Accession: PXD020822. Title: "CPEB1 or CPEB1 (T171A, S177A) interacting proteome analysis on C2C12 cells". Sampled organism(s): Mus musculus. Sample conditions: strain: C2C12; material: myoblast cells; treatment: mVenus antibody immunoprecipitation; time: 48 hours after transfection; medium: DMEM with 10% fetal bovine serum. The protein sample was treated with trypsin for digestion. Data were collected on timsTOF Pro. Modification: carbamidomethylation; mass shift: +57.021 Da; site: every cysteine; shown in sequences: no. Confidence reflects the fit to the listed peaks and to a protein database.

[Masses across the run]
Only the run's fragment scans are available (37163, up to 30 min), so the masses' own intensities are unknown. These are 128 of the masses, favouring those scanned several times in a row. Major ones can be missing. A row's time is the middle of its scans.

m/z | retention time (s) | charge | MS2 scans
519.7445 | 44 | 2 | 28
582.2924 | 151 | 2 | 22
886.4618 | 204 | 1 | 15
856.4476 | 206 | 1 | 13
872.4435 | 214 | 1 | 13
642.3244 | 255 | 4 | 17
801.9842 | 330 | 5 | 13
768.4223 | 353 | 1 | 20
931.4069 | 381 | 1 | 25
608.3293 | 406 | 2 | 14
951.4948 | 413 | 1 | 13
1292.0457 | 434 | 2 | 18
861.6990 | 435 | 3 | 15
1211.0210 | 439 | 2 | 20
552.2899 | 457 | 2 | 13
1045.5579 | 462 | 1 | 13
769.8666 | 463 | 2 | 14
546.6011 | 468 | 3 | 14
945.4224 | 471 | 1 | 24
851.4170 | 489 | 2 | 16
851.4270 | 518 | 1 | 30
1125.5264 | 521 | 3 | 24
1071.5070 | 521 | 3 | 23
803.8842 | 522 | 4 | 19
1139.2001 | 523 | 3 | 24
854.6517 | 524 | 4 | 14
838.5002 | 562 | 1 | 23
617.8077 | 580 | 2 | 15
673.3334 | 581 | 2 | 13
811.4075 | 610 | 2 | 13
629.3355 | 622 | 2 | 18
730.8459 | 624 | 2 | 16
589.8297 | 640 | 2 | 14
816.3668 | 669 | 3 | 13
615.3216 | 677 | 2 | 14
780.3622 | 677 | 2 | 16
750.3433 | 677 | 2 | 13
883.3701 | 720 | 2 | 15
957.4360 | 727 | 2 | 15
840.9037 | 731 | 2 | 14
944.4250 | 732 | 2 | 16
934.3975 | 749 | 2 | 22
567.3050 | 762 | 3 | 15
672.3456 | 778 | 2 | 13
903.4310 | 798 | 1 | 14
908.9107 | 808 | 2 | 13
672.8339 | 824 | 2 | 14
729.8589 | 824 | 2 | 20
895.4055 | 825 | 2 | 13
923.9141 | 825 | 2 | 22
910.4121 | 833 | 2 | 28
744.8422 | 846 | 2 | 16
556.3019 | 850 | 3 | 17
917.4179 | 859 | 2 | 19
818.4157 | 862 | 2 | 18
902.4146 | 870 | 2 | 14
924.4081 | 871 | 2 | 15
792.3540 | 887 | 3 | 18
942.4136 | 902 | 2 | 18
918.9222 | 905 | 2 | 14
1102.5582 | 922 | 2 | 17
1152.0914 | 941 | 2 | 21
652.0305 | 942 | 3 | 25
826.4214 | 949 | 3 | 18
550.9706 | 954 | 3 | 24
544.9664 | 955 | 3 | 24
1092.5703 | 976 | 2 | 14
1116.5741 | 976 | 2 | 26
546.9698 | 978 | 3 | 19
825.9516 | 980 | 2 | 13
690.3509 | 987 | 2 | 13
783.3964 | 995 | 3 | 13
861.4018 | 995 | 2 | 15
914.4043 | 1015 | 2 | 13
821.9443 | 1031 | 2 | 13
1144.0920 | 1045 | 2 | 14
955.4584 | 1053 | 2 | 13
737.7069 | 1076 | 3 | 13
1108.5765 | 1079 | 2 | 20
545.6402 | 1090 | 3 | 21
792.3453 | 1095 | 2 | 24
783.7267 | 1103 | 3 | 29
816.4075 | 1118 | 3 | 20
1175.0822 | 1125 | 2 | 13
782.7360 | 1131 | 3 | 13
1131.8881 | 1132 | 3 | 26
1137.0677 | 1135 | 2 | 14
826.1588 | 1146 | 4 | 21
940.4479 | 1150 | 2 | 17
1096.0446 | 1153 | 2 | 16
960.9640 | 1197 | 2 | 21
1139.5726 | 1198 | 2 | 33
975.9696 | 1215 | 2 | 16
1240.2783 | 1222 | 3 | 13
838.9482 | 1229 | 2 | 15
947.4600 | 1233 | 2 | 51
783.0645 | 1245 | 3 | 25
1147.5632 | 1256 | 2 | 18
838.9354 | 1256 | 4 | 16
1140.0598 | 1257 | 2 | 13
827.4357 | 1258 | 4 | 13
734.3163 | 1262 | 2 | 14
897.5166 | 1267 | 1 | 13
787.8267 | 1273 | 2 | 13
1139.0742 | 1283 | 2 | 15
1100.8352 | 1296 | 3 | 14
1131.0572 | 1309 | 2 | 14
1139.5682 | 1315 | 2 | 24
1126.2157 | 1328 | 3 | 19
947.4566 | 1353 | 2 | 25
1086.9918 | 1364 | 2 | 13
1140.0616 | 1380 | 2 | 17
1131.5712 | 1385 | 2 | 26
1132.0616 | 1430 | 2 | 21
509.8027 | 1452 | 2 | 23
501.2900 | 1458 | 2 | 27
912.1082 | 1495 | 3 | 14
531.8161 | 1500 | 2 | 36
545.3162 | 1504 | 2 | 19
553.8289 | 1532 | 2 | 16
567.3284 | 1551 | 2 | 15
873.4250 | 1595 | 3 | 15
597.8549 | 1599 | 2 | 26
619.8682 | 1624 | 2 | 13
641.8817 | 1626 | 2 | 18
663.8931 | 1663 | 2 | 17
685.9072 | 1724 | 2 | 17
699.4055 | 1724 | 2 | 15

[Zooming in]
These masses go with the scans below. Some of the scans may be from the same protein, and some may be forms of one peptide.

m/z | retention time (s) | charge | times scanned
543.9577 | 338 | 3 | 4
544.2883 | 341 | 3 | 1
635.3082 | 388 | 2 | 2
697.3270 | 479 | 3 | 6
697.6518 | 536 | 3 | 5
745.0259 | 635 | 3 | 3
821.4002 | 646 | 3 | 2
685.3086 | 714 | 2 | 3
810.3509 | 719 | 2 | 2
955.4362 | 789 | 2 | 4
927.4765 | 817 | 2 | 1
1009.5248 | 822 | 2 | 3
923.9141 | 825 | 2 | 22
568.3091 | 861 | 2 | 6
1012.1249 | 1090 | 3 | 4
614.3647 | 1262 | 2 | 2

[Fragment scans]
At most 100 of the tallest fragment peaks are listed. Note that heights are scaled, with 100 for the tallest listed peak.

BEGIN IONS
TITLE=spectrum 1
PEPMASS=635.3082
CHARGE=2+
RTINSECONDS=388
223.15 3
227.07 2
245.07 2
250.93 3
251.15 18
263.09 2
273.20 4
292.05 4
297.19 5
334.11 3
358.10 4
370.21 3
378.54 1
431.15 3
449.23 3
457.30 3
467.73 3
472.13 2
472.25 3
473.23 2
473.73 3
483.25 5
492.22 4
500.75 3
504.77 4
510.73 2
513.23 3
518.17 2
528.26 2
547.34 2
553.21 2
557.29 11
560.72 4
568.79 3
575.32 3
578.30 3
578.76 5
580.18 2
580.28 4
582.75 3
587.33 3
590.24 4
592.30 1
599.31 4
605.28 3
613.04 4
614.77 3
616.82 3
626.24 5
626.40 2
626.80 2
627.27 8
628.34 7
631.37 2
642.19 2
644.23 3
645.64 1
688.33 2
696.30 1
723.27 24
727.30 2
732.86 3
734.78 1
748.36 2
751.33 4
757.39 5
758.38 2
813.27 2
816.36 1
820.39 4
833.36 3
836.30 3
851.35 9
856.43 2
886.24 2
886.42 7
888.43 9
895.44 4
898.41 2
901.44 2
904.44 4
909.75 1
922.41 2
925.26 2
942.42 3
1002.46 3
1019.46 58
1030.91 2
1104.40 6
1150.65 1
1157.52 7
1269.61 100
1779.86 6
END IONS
Candidate peptides:
1) LHPAKPYAEED, probability 99%
Explained peaks: {"a2": 223.15, "y2-H2O": 245.07, "b2": 251.15, "y2": 263.09, "b5": 547.34, "b10(2+)": 568.79, "y10(2+)": 578.76, "internal PYAEE": 590.24, "y5": 626.24, "prec-NH3(2+)": 626.80, "internal PAKPYA": 628.34, "y6": 723.27, "y7-H2O": 833.36, "y8": 922.41, "y9-NH3": 1002.46, "y9": 1019.46, "prec": 1269.61}

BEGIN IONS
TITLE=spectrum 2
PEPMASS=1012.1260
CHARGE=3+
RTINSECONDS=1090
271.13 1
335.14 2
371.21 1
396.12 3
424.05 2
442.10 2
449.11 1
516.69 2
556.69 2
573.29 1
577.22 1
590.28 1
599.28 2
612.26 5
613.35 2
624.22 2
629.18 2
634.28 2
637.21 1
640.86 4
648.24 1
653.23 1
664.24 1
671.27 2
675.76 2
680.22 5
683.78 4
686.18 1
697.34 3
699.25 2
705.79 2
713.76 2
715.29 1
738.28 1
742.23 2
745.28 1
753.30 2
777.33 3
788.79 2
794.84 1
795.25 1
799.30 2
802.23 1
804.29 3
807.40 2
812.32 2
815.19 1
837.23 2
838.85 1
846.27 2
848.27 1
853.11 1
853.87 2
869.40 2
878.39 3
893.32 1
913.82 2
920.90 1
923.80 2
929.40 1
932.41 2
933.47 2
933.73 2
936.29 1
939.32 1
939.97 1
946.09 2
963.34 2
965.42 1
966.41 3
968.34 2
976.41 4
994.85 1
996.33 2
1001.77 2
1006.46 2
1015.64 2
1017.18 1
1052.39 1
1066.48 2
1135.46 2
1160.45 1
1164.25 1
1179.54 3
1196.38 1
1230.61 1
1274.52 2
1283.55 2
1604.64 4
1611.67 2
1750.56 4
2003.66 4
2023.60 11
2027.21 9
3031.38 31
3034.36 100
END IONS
Candidate peptides:
1) TPQN(deam)SADCTYNLSSTLTLTSTQYN(deam)SHK, probability 20%
2) TPQNSADCTYN(deam)LSSTLTLTSTQYN(deam)SHK, probability 15%
3) TPQNSADCTYNLSSTLTLTSTQ(deam)YNSHK isolated at M+1, probability 10%
4) TPQN(deam)SADCTYNLSSTLTLTSTQ(deam)YNSHK, probability 10%
Explained peaks for the first candidate: {"y3": 371.21, "y10(2+)": 590.28, "y12(2+)": 697.34, "b7": 715.29, "y6": 777.33, "y7": 878.39, "y17-NH3(2+)": 939.97, "y25(3+)": 946.09, "y8": 965.42, "prec-NH3(3+)": 1006.46, "y9": 1066.48, "y10": 1179.54, "prec": 3034.36}

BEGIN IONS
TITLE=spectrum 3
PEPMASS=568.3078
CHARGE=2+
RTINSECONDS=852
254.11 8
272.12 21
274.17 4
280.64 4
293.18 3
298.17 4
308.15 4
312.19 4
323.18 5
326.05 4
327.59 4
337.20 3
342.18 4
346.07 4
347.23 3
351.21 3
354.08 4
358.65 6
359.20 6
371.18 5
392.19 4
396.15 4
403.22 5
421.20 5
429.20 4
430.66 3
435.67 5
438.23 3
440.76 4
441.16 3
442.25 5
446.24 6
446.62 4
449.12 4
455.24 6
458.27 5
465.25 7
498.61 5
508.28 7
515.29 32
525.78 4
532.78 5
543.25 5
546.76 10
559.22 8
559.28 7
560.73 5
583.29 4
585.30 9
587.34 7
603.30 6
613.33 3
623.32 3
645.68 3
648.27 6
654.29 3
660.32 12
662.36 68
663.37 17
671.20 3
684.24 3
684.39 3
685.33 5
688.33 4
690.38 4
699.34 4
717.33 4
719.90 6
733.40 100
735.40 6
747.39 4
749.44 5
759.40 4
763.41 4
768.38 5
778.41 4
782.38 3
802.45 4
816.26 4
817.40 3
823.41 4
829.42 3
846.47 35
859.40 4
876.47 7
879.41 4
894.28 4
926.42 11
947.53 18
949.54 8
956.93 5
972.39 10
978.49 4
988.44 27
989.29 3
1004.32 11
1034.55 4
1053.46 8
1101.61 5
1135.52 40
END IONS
Candidate peptides:
1) TSTLAFGVPSR, probability 75%
Explained peaks: {"b3-H2O": 272.12, "y3": 359.20, "b4": 403.22, "y4": 458.27, "y5": 515.29, "b7-H2O": 660.32, "y6": 662.36, "y7": 733.40, "b8-H2O": 759.40, "y8": 846.47, "y9": 947.53, "y10": 1034.55}

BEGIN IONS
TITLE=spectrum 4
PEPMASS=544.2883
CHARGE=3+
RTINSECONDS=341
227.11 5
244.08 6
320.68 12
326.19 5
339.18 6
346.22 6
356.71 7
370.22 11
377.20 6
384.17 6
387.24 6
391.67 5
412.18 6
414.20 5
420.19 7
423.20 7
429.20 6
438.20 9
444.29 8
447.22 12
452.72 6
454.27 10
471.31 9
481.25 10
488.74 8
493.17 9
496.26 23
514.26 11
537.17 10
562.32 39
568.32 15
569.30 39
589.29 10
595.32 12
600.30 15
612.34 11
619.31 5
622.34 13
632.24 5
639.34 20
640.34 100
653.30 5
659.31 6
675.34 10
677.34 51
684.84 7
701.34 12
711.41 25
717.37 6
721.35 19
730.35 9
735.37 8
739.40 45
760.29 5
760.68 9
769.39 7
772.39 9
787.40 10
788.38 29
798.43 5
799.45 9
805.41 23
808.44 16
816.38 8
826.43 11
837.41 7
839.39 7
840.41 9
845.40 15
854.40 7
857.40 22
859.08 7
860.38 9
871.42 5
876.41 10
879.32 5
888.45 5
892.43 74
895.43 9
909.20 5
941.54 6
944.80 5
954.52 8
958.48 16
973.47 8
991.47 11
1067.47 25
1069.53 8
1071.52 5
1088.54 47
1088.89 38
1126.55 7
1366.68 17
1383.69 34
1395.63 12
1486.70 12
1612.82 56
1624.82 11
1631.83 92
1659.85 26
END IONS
Candidate peptides:
1) SRPLN(deam)AVSQDGKETK, probability 99%
Explained peaks: {"b2-NH3": 227.11, "b6(2+)": 320.68, "y6(2+)": 339.18, "y3": 377.20, "b4": 454.27, "y9(2+)": 496.26, "y5": 562.32, "b5": 569.30, "y11(2+)": 589.29, "a6": 612.34, "b12-NH3(2+)": 619.31, "b6-H2O": 622.34, "b6": 640.34, "y6": 677.34, "a7": 711.41, "b7": 739.40, "y14(2+)": 772.39, "y7-H2O": 787.40, "y7-NH3": 788.38, "y7": 805.41, "b8-H2O": 808.44, "b8": 826.43, "y8": 892.43, "b9": 954.52, "b10": 1069.53, "b11": 1126.55, "b13-NH3": 1366.68, "b13": 1383.69}

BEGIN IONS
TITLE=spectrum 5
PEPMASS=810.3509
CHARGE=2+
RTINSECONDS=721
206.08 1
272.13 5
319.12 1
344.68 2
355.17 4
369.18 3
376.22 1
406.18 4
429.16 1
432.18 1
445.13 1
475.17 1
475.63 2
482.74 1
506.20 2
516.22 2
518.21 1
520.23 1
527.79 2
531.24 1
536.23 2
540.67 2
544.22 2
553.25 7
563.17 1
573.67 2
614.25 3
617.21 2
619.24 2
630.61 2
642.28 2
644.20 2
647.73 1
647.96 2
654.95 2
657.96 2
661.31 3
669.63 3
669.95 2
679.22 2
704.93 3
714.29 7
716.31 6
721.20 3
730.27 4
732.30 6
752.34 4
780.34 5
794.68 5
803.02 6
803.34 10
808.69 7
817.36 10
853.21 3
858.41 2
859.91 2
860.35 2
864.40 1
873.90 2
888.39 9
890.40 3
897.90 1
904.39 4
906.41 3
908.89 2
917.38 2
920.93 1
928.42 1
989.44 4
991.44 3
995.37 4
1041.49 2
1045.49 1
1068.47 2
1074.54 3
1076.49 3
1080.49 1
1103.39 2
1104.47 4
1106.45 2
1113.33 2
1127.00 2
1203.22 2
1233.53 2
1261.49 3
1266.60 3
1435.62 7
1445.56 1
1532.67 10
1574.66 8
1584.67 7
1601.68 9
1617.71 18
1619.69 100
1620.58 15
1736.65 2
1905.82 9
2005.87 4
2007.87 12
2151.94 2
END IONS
Candidate peptides:
1) SVTPEDTGTYYCAR, probability 35%
2) SRM(ox)DTPPSTNCTHV isolated at M+1, probability 10%
Explained peaks for the first candidate: {"y3": 406.18, "y5": 732.30, "b9": 888.39, "y7": 890.40, "y8": 991.44, "y9": 1106.45, "b13": 1445.56, "y13": 1532.67, "prec": 1619.69}

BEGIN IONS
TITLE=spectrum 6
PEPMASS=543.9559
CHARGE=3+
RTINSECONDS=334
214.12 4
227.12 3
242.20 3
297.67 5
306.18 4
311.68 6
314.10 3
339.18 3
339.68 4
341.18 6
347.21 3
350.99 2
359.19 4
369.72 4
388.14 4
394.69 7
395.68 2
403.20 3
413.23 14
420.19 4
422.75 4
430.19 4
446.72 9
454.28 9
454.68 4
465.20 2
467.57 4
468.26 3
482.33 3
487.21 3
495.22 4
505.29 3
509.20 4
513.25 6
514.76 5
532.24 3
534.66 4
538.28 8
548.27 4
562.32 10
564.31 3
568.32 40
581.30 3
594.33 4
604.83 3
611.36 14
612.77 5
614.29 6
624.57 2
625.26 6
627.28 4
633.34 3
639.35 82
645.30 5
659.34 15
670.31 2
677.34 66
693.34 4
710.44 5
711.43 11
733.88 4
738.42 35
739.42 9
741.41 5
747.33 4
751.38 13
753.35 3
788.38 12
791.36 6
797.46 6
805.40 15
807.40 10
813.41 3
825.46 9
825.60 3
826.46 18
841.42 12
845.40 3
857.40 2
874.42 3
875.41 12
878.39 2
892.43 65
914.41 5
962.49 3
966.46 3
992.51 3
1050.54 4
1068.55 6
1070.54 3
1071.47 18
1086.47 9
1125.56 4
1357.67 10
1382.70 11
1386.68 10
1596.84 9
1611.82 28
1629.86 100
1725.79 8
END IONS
Against scan 4, the neutral mass is about 1.00 Da lighter. The peaks in common include scan 4's b4, y5, y6, y6(2+), y7 and y8. Moved by the same mass: that scan's b5 to 568.32, b6 to 639.35, b10 to 1068.55, b11 to 1125.56, b13 to 1382.70.
Candidate peptides:
1) SRPLNAVSQDGKETK, probability 99%
Explained peaks: {"b2-NH3": 227.12, "y6(2+)": 339.18, "y3-H2O": 359.19, "b7(2+)": 369.72, "internal SQDG": 388.14, "y7-NH3(2+)": 394.69, "y7(2+)": 403.20, "b8(2+)": 413.23, "internal VSQD": 430.19, "y8(2+)": 446.72, "b4": 454.28, "b9-H2O(2+)": 468.26, "y4": 505.29, "prec-NH3(3+)": 538.28, "y5": 562.32, "b5": 568.32, "a6": 611.36, "b6": 639.35, "y6-H2O": 659.34, "y6": 677.34, "b7": 738.42, "y7-NH3": 788.38, "a8": 797.46, "y7": 805.40, "b8": 825.46, "y8-H2O": 874.42, "y8-NH3": 875.41, "y8": 892.43, "b10-H2O": 1050.54, "b10": 1068.55, "b11": 1125.56, "b13": 1382.70, "prec": 1629.86}

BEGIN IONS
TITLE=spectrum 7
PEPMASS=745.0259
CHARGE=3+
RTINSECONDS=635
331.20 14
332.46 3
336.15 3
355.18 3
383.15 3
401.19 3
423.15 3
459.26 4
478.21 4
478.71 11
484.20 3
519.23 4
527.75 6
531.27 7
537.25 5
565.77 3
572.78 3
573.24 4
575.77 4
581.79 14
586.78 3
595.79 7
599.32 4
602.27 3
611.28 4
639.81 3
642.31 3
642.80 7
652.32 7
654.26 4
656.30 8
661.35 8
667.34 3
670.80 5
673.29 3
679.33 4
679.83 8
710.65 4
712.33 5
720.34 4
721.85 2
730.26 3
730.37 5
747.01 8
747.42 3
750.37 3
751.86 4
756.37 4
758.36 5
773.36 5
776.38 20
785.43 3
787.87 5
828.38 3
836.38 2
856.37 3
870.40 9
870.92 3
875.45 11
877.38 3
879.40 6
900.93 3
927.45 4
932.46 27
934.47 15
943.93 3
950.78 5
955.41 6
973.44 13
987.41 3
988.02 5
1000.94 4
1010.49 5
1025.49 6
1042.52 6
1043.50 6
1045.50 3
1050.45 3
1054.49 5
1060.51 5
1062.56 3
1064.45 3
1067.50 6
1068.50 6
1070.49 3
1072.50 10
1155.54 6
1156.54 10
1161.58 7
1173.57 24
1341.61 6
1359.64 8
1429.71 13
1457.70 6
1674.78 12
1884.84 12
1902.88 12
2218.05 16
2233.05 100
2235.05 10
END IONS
Candidate peptides:
1) VNWKADGN(deam)SVTQGVDTTQPSK, probability 85%
2) VN(deam)WKADGNSVTQGVDTTQPSK, probability 5%
Explained peaks for the first candidate: {"y3": 331.20, "y4": 459.26, "b9-H2O(2+)": 478.21, "b9-NH3(2+)": 478.71, "b10-H2O(2+)": 527.75, "y11-NH3(2+)": 572.78, "b5": 599.32, "b12-H2O(2+)": 642.31, "b12-NH3(2+)": 642.80, "y6": 661.35, "b13-H2O(2+)": 670.80, "b13(2+)": 679.83, "b14-H2O(2+)": 720.34, "y15-NH3(2+)": 751.86, "y7-H2O": 758.36, "y7": 776.38, "b16-H2O(2+)": 828.38, "y8": 875.45, "b17-NH3(2+)": 879.40, "y9": 932.46, "b9-H2O": 955.41, "b9": 973.44, "y19(2+)": 1010.49, "y10-H2O": 1042.52, "y10-NH3": 1043.50, "b10-H2O": 1054.49, "y10": 1060.51, "y20(2+)": 1067.50, "b10": 1072.50, "b11-H2O": 1155.54, "b11-NH3": 1156.54, "y11": 1161.58, "b11": 1173.57, "b13-NH3": 1341.61, "a14": 1429.71, "b14": 1457.70, "b18-H2O": 1884.84, "b18": 1902.88}

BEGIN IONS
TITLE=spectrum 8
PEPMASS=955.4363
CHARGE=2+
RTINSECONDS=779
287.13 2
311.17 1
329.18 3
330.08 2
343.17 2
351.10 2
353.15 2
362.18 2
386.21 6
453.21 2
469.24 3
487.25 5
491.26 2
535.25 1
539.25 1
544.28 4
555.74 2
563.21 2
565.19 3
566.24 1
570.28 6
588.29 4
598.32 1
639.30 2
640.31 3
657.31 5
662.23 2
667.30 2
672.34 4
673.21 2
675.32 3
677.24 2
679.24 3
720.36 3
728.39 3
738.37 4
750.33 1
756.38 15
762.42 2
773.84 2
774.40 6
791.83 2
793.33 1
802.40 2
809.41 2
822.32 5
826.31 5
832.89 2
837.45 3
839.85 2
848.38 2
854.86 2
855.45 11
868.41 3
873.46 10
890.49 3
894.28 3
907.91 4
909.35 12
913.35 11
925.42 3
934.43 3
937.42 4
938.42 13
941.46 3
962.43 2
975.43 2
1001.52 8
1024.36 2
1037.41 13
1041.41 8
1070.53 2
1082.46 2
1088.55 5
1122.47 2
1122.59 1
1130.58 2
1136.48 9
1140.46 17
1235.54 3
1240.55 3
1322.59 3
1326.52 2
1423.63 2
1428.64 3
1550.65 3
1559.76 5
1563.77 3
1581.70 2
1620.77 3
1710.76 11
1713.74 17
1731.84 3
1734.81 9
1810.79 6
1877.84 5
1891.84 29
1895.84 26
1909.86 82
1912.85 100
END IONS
Candidate peptides: unknown

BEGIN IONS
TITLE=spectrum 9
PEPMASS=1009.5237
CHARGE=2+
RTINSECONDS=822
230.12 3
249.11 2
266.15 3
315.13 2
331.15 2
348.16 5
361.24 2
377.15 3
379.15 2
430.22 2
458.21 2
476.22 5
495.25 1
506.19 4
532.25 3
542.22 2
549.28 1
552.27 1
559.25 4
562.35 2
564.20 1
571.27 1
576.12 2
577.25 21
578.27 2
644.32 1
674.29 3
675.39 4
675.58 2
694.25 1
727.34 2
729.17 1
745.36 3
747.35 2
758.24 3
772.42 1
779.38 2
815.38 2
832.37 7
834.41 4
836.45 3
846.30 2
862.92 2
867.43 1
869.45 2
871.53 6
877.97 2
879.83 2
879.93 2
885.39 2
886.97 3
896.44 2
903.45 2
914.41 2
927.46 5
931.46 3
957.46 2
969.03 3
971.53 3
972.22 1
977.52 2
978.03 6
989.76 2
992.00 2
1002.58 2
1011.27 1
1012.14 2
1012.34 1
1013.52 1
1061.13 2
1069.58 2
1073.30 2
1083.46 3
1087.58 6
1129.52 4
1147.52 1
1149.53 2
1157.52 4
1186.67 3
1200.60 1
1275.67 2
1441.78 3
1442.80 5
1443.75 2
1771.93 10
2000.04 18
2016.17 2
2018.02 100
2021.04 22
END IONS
Candidate peptides:
1) VM(ox)TQTPASVSEPVGGTVTIK, probability 99%
Explained peaks: {"b3": 348.16, "y3": 361.24, "b4-H2O": 458.21, "b4": 476.22, "b5-H2O": 559.25, "y7": 675.39, "b7-H2O": 727.34, "b7": 745.36, "y9": 871.53, "y18-NH3(2+)": 877.97, "a9": 903.45, "b9-NH3": 914.41, "b9": 931.46, "prec-CH4SO(2+)": 977.52, "y11-H2O": 1069.58, "y11": 1087.58, "b11-H2O": 1129.52, "b11": 1147.52, "y12": 1186.67, "y15": 1441.78, "y18": 1771.93}

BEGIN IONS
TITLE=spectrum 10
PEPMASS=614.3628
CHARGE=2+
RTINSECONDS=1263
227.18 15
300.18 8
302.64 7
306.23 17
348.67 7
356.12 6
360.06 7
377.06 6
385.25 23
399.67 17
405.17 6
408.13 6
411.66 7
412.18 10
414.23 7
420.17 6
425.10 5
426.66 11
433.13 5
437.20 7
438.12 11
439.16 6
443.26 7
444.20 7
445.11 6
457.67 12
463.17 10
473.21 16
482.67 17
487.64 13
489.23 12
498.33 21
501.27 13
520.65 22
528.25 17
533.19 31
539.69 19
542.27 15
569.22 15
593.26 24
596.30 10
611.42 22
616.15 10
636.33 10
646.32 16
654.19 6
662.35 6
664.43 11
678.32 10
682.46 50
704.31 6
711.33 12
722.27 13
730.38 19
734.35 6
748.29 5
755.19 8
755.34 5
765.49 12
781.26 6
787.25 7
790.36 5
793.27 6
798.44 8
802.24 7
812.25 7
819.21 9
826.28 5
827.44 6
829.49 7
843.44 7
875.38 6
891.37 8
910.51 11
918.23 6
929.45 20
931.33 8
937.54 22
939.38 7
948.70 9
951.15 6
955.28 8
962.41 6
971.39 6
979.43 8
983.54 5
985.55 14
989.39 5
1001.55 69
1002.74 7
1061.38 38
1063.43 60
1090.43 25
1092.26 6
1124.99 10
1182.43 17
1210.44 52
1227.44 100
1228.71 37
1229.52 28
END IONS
Candidate peptides:
1) LIGN(deam)M(ox)ALLPLR, probability 98%
Explained peaks: {"b2": 227.18, "y3": 385.25, "y4": 498.33, "y9(2+)": 501.27, "b5-H2O": 528.25, "y5": 611.42, "y6": 682.46, "b7": 730.38, "y7-CH4SO": 765.49, "y7": 829.49, "y9-CH4SO": 937.54, "y9": 1001.55}

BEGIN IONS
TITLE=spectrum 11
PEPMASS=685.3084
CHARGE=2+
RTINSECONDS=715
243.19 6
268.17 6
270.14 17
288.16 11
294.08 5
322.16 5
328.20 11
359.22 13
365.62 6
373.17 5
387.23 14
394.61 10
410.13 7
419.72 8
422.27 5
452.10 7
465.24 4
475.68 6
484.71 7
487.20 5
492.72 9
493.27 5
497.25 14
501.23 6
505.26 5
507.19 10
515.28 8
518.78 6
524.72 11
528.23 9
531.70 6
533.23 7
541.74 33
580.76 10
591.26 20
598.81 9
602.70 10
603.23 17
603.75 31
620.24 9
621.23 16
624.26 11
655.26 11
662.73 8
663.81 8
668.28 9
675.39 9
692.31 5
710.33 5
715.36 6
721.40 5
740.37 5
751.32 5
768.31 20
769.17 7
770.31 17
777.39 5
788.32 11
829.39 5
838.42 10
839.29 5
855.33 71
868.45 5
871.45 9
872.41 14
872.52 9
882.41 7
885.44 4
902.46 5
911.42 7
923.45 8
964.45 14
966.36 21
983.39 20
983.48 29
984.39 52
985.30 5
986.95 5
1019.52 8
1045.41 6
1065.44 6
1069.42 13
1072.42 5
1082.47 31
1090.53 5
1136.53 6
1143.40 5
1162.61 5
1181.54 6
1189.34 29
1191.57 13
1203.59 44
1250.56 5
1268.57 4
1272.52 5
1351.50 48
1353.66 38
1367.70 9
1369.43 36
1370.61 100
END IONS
Candidate peptides:
1) TSVVQSFNRGDC, probability 99%
Explained peaks: {"b3-H2O": 270.14, "b3": 288.16, "y2": 294.08, "b4": 387.23, "b5": 515.28, "y9-NH3(2+)": 533.23, "y9(2+)": 541.74, "y10(2+)": 591.26, "y5-H2O": 603.23, "y5": 621.23, "y6": 768.31, "y7": 855.33, "y8-NH3": 966.36, "y8": 983.39, "b9": 1019.52, "y9-NH3": 1065.44, "y9": 1082.47, "y10": 1181.54, "b11": 1191.57, "y11-H2O": 1250.56, "y11": 1268.57}

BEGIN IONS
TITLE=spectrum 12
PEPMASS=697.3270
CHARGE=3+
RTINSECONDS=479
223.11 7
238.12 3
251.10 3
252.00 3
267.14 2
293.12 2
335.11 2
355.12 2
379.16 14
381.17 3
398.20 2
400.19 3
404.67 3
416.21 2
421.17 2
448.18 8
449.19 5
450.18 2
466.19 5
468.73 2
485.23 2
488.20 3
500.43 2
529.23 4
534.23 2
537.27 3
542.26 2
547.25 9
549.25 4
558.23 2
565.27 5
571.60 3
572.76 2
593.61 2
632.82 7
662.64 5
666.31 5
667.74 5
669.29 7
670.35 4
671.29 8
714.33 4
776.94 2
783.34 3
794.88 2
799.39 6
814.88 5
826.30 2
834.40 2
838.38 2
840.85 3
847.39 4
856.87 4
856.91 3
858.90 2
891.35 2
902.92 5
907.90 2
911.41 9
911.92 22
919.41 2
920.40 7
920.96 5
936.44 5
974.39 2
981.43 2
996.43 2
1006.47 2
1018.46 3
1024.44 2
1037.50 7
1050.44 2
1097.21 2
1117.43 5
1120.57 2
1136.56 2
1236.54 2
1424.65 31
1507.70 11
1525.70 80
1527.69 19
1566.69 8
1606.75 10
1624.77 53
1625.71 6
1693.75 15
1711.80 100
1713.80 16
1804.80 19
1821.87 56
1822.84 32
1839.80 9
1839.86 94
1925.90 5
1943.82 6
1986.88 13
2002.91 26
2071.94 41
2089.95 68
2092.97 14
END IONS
Candidate peptides:
1) SYQSVTCQVTHEGHTVEK, probability 99%
Explained peaks: {"a2": 223.11, "b2": 251.10, "b3": 379.16, "internal QSVT": 416.21, "b4-H2O": 448.18, "b4": 466.19, "y8(2+)": 468.73, "a5": 537.27, "b5-H2O": 547.25, "b5": 565.27, "y11(2+)": 632.82, "b6": 666.31, "y6": 670.35, "y7": 799.39, "y15-H2O(2+)": 847.39, "b16(2+)": 907.90, "y16-H2O(2+)": 911.41, "y16-NH3(2+)": 911.92, "y8-NH3": 919.41, "y8": 936.44, "y9": 1037.50, "y10": 1136.56, "y12": 1424.65, "y13-H2O": 1507.70, "y13": 1525.70, "y14-H2O": 1606.75, "y14": 1624.77, "y15": 1711.80, "y16-H2O": 1821.87, "y16-NH3": 1822.84, "y16": 1839.86, "b17": 1943.82, "y17": 2002.91, "prec": 2089.95}

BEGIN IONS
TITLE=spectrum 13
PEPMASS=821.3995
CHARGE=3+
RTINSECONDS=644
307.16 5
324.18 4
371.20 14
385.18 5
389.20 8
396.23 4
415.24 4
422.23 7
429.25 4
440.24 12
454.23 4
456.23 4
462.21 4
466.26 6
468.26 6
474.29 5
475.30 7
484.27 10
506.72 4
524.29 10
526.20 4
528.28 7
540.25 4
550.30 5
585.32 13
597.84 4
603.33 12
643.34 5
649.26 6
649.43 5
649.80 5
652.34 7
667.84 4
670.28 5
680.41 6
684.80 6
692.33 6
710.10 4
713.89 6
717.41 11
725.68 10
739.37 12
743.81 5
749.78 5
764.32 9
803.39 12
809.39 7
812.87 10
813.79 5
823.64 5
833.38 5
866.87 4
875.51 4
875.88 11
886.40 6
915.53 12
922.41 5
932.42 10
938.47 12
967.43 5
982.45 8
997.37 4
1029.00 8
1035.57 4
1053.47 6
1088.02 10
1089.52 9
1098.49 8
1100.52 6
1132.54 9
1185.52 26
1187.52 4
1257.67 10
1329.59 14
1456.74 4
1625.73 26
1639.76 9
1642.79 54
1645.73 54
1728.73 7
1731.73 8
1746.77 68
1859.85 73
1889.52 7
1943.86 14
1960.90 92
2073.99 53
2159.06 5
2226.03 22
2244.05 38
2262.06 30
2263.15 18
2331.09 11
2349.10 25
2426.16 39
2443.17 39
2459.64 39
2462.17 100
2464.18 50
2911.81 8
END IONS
Candidate peptides:
1) LSSTLTLTSTQYNSHKEYTCK, probability 90%
Explained peaks: {"b4-H2O": 371.20, "b4": 389.20, "b5-H2O": 484.27, "b6-H2O": 585.32, "b6": 603.33, "y18(3+)": 725.68, "b15-NH3(2+)": 809.39, "y18(2+)": 1088.02, "y10": 1329.59, "y13": 1645.73, "y14-H2O": 1728.73, "y14": 1746.77, "y15": 1859.85, "y16-NH3": 1943.86, "y16": 1960.90, "y17": 2073.99, "y19-H2O": 2244.05, "y19": 2262.06, "y20-H2O": 2331.09, "y20": 2349.10, "prec": 2462.17}

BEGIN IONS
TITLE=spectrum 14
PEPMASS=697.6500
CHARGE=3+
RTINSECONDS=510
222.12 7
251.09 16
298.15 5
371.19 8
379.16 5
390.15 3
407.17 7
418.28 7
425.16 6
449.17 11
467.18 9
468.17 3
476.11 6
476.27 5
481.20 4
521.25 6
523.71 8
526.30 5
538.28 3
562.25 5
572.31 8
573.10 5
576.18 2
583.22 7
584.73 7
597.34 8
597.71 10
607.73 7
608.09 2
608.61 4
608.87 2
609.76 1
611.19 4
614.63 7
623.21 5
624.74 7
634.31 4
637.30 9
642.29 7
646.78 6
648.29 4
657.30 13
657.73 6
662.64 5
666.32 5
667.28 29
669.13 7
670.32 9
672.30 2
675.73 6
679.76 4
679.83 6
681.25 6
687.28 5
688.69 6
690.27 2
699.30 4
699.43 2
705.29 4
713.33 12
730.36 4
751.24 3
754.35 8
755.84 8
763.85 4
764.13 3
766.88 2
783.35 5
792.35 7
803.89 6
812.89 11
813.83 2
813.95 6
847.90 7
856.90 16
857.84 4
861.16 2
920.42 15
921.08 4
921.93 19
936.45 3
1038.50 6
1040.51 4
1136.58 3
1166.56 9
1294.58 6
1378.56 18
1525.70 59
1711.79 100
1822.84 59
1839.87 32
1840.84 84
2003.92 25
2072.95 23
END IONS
Against scan 12, the neutral mass is about 0.97 Da heavier. Recurring here: scan 12's b3, b6, y8 and y10. Moved by the same mass: that scan's y16 to 1840.84, y17 to 2003.92.
Candidate peptides:
1) SYQSVTCQ(deam)VTHEGHTVEK, probability 80%
Explained peaks: {"b3": 379.16, "b4-NH3": 449.17, "y4": 476.27, "b11(2+)": 646.78, "b6-H2O": 648.29, "b6": 666.32, "y12(2+)": 713.33, "y13(2+)": 763.85, "y15-H2O(2+)": 847.90, "y15(2+)": 856.90, "y8": 936.45, "y10": 1136.58, "y16-H2O": 1822.84, "y16": 1840.84, "y17": 2003.92}

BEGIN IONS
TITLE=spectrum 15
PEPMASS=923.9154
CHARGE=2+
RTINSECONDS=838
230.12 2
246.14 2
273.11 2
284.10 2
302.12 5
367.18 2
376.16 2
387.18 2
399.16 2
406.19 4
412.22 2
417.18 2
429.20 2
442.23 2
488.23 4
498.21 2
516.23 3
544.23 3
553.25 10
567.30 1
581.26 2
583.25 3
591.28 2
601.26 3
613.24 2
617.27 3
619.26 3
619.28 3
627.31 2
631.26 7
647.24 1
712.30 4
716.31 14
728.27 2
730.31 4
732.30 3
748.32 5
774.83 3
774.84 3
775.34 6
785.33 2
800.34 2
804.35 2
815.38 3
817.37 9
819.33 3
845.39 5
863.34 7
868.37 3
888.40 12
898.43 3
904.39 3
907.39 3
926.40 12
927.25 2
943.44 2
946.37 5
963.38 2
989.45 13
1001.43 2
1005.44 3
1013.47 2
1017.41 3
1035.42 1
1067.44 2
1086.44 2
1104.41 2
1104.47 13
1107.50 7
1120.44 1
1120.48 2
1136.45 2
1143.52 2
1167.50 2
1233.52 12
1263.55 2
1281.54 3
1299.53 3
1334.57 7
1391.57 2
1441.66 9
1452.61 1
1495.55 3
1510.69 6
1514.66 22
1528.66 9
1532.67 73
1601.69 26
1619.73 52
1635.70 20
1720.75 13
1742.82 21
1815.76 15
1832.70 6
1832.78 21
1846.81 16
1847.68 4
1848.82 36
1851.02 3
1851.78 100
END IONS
Candidate peptides:
1) LNSVTPEDTGTYYCAR, probability 65%
Explained peaks: {"y3": 406.19, "y5": 732.30, "b13": 1441.66, "y13-H2O": 1514.66, "y13": 1532.67, "b14": 1601.69, "y14": 1619.73}

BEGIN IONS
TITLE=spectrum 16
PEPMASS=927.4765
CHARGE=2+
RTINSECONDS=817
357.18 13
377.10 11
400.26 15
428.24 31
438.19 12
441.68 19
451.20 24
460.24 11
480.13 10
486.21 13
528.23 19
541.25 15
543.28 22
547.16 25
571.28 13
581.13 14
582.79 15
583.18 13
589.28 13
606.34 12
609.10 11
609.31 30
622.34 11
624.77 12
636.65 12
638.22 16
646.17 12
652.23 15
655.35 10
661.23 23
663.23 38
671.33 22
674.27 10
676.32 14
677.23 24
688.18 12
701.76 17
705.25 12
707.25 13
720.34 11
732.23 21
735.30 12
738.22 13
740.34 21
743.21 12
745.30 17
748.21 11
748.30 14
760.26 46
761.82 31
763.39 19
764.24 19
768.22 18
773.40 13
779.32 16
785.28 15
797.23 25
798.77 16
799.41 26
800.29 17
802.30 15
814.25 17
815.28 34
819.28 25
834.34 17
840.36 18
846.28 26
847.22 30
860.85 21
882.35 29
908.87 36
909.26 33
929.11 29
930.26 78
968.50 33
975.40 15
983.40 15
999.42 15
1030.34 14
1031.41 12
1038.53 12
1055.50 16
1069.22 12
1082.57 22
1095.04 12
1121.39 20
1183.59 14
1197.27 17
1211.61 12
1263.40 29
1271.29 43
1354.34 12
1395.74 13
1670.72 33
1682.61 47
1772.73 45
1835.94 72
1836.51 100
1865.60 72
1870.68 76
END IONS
Candidate peptides:
1) LSQVN(deam)GATPVSPIEPESK, probability 50%
2) LSQ(deam)VNGATPVSPIEPESK, probability 5%
Explained peaks for the first candidate: {"y4": 460.24, "b5": 543.28, "y5-H2O": 571.28, "y5": 589.28, "b7": 671.33, "y15(2+)": 763.39, "y7": 799.41, "b10": 968.50, "y10": 1082.57}

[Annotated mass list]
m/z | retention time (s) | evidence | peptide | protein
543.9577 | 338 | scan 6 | SRPLNAVSQDGKETK | Ybx3
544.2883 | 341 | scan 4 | SRPLN(deam)AVSQDGKETK | Ybx3
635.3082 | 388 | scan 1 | LHPAKPYAEED | Luzp1
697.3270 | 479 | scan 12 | SYQSVTCQVTHEGHTVEK | -
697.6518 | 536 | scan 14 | SYQSVTCQ(deam)VTHEGHTVEK (uncertain) | -
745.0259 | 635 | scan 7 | VNWKADGN(deam)SVTQGVDTTQPSK (site uncertain) | -
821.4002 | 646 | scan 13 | LSSTLTLTSTQYNSHKEYTCK | -
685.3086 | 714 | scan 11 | TSVVQSFNRGDC | -
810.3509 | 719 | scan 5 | SVTPEDTGTYYCAR (only a guess) | IgG1 heavy chain VDJ region (X5J4S0), if the peptide is right
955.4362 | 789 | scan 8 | unknown | -
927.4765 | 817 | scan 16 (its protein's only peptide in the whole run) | LSQVN(deam)GATPVSPIEPESK (uncertain) | Mybbp1a, if the peptide is right (rests on one peptide)
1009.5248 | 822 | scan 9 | VM(ox)TQTPASVSEPVGGTVTIK | -
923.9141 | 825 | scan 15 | LNSVTPEDTGTYYCAR (uncertain) | IgG1 heavy chain VDJ region (X5J4S0), if the peptide is right
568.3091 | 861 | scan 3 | TSTLAFGVPSR (uncertain) | -
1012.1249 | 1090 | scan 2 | TPQN(deam)SADCTYNLSSTLTLTSTQYN(deam)SHK (only a guess) | -
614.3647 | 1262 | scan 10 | LIGN(deam)M(ox)ALLPLR | Arpc3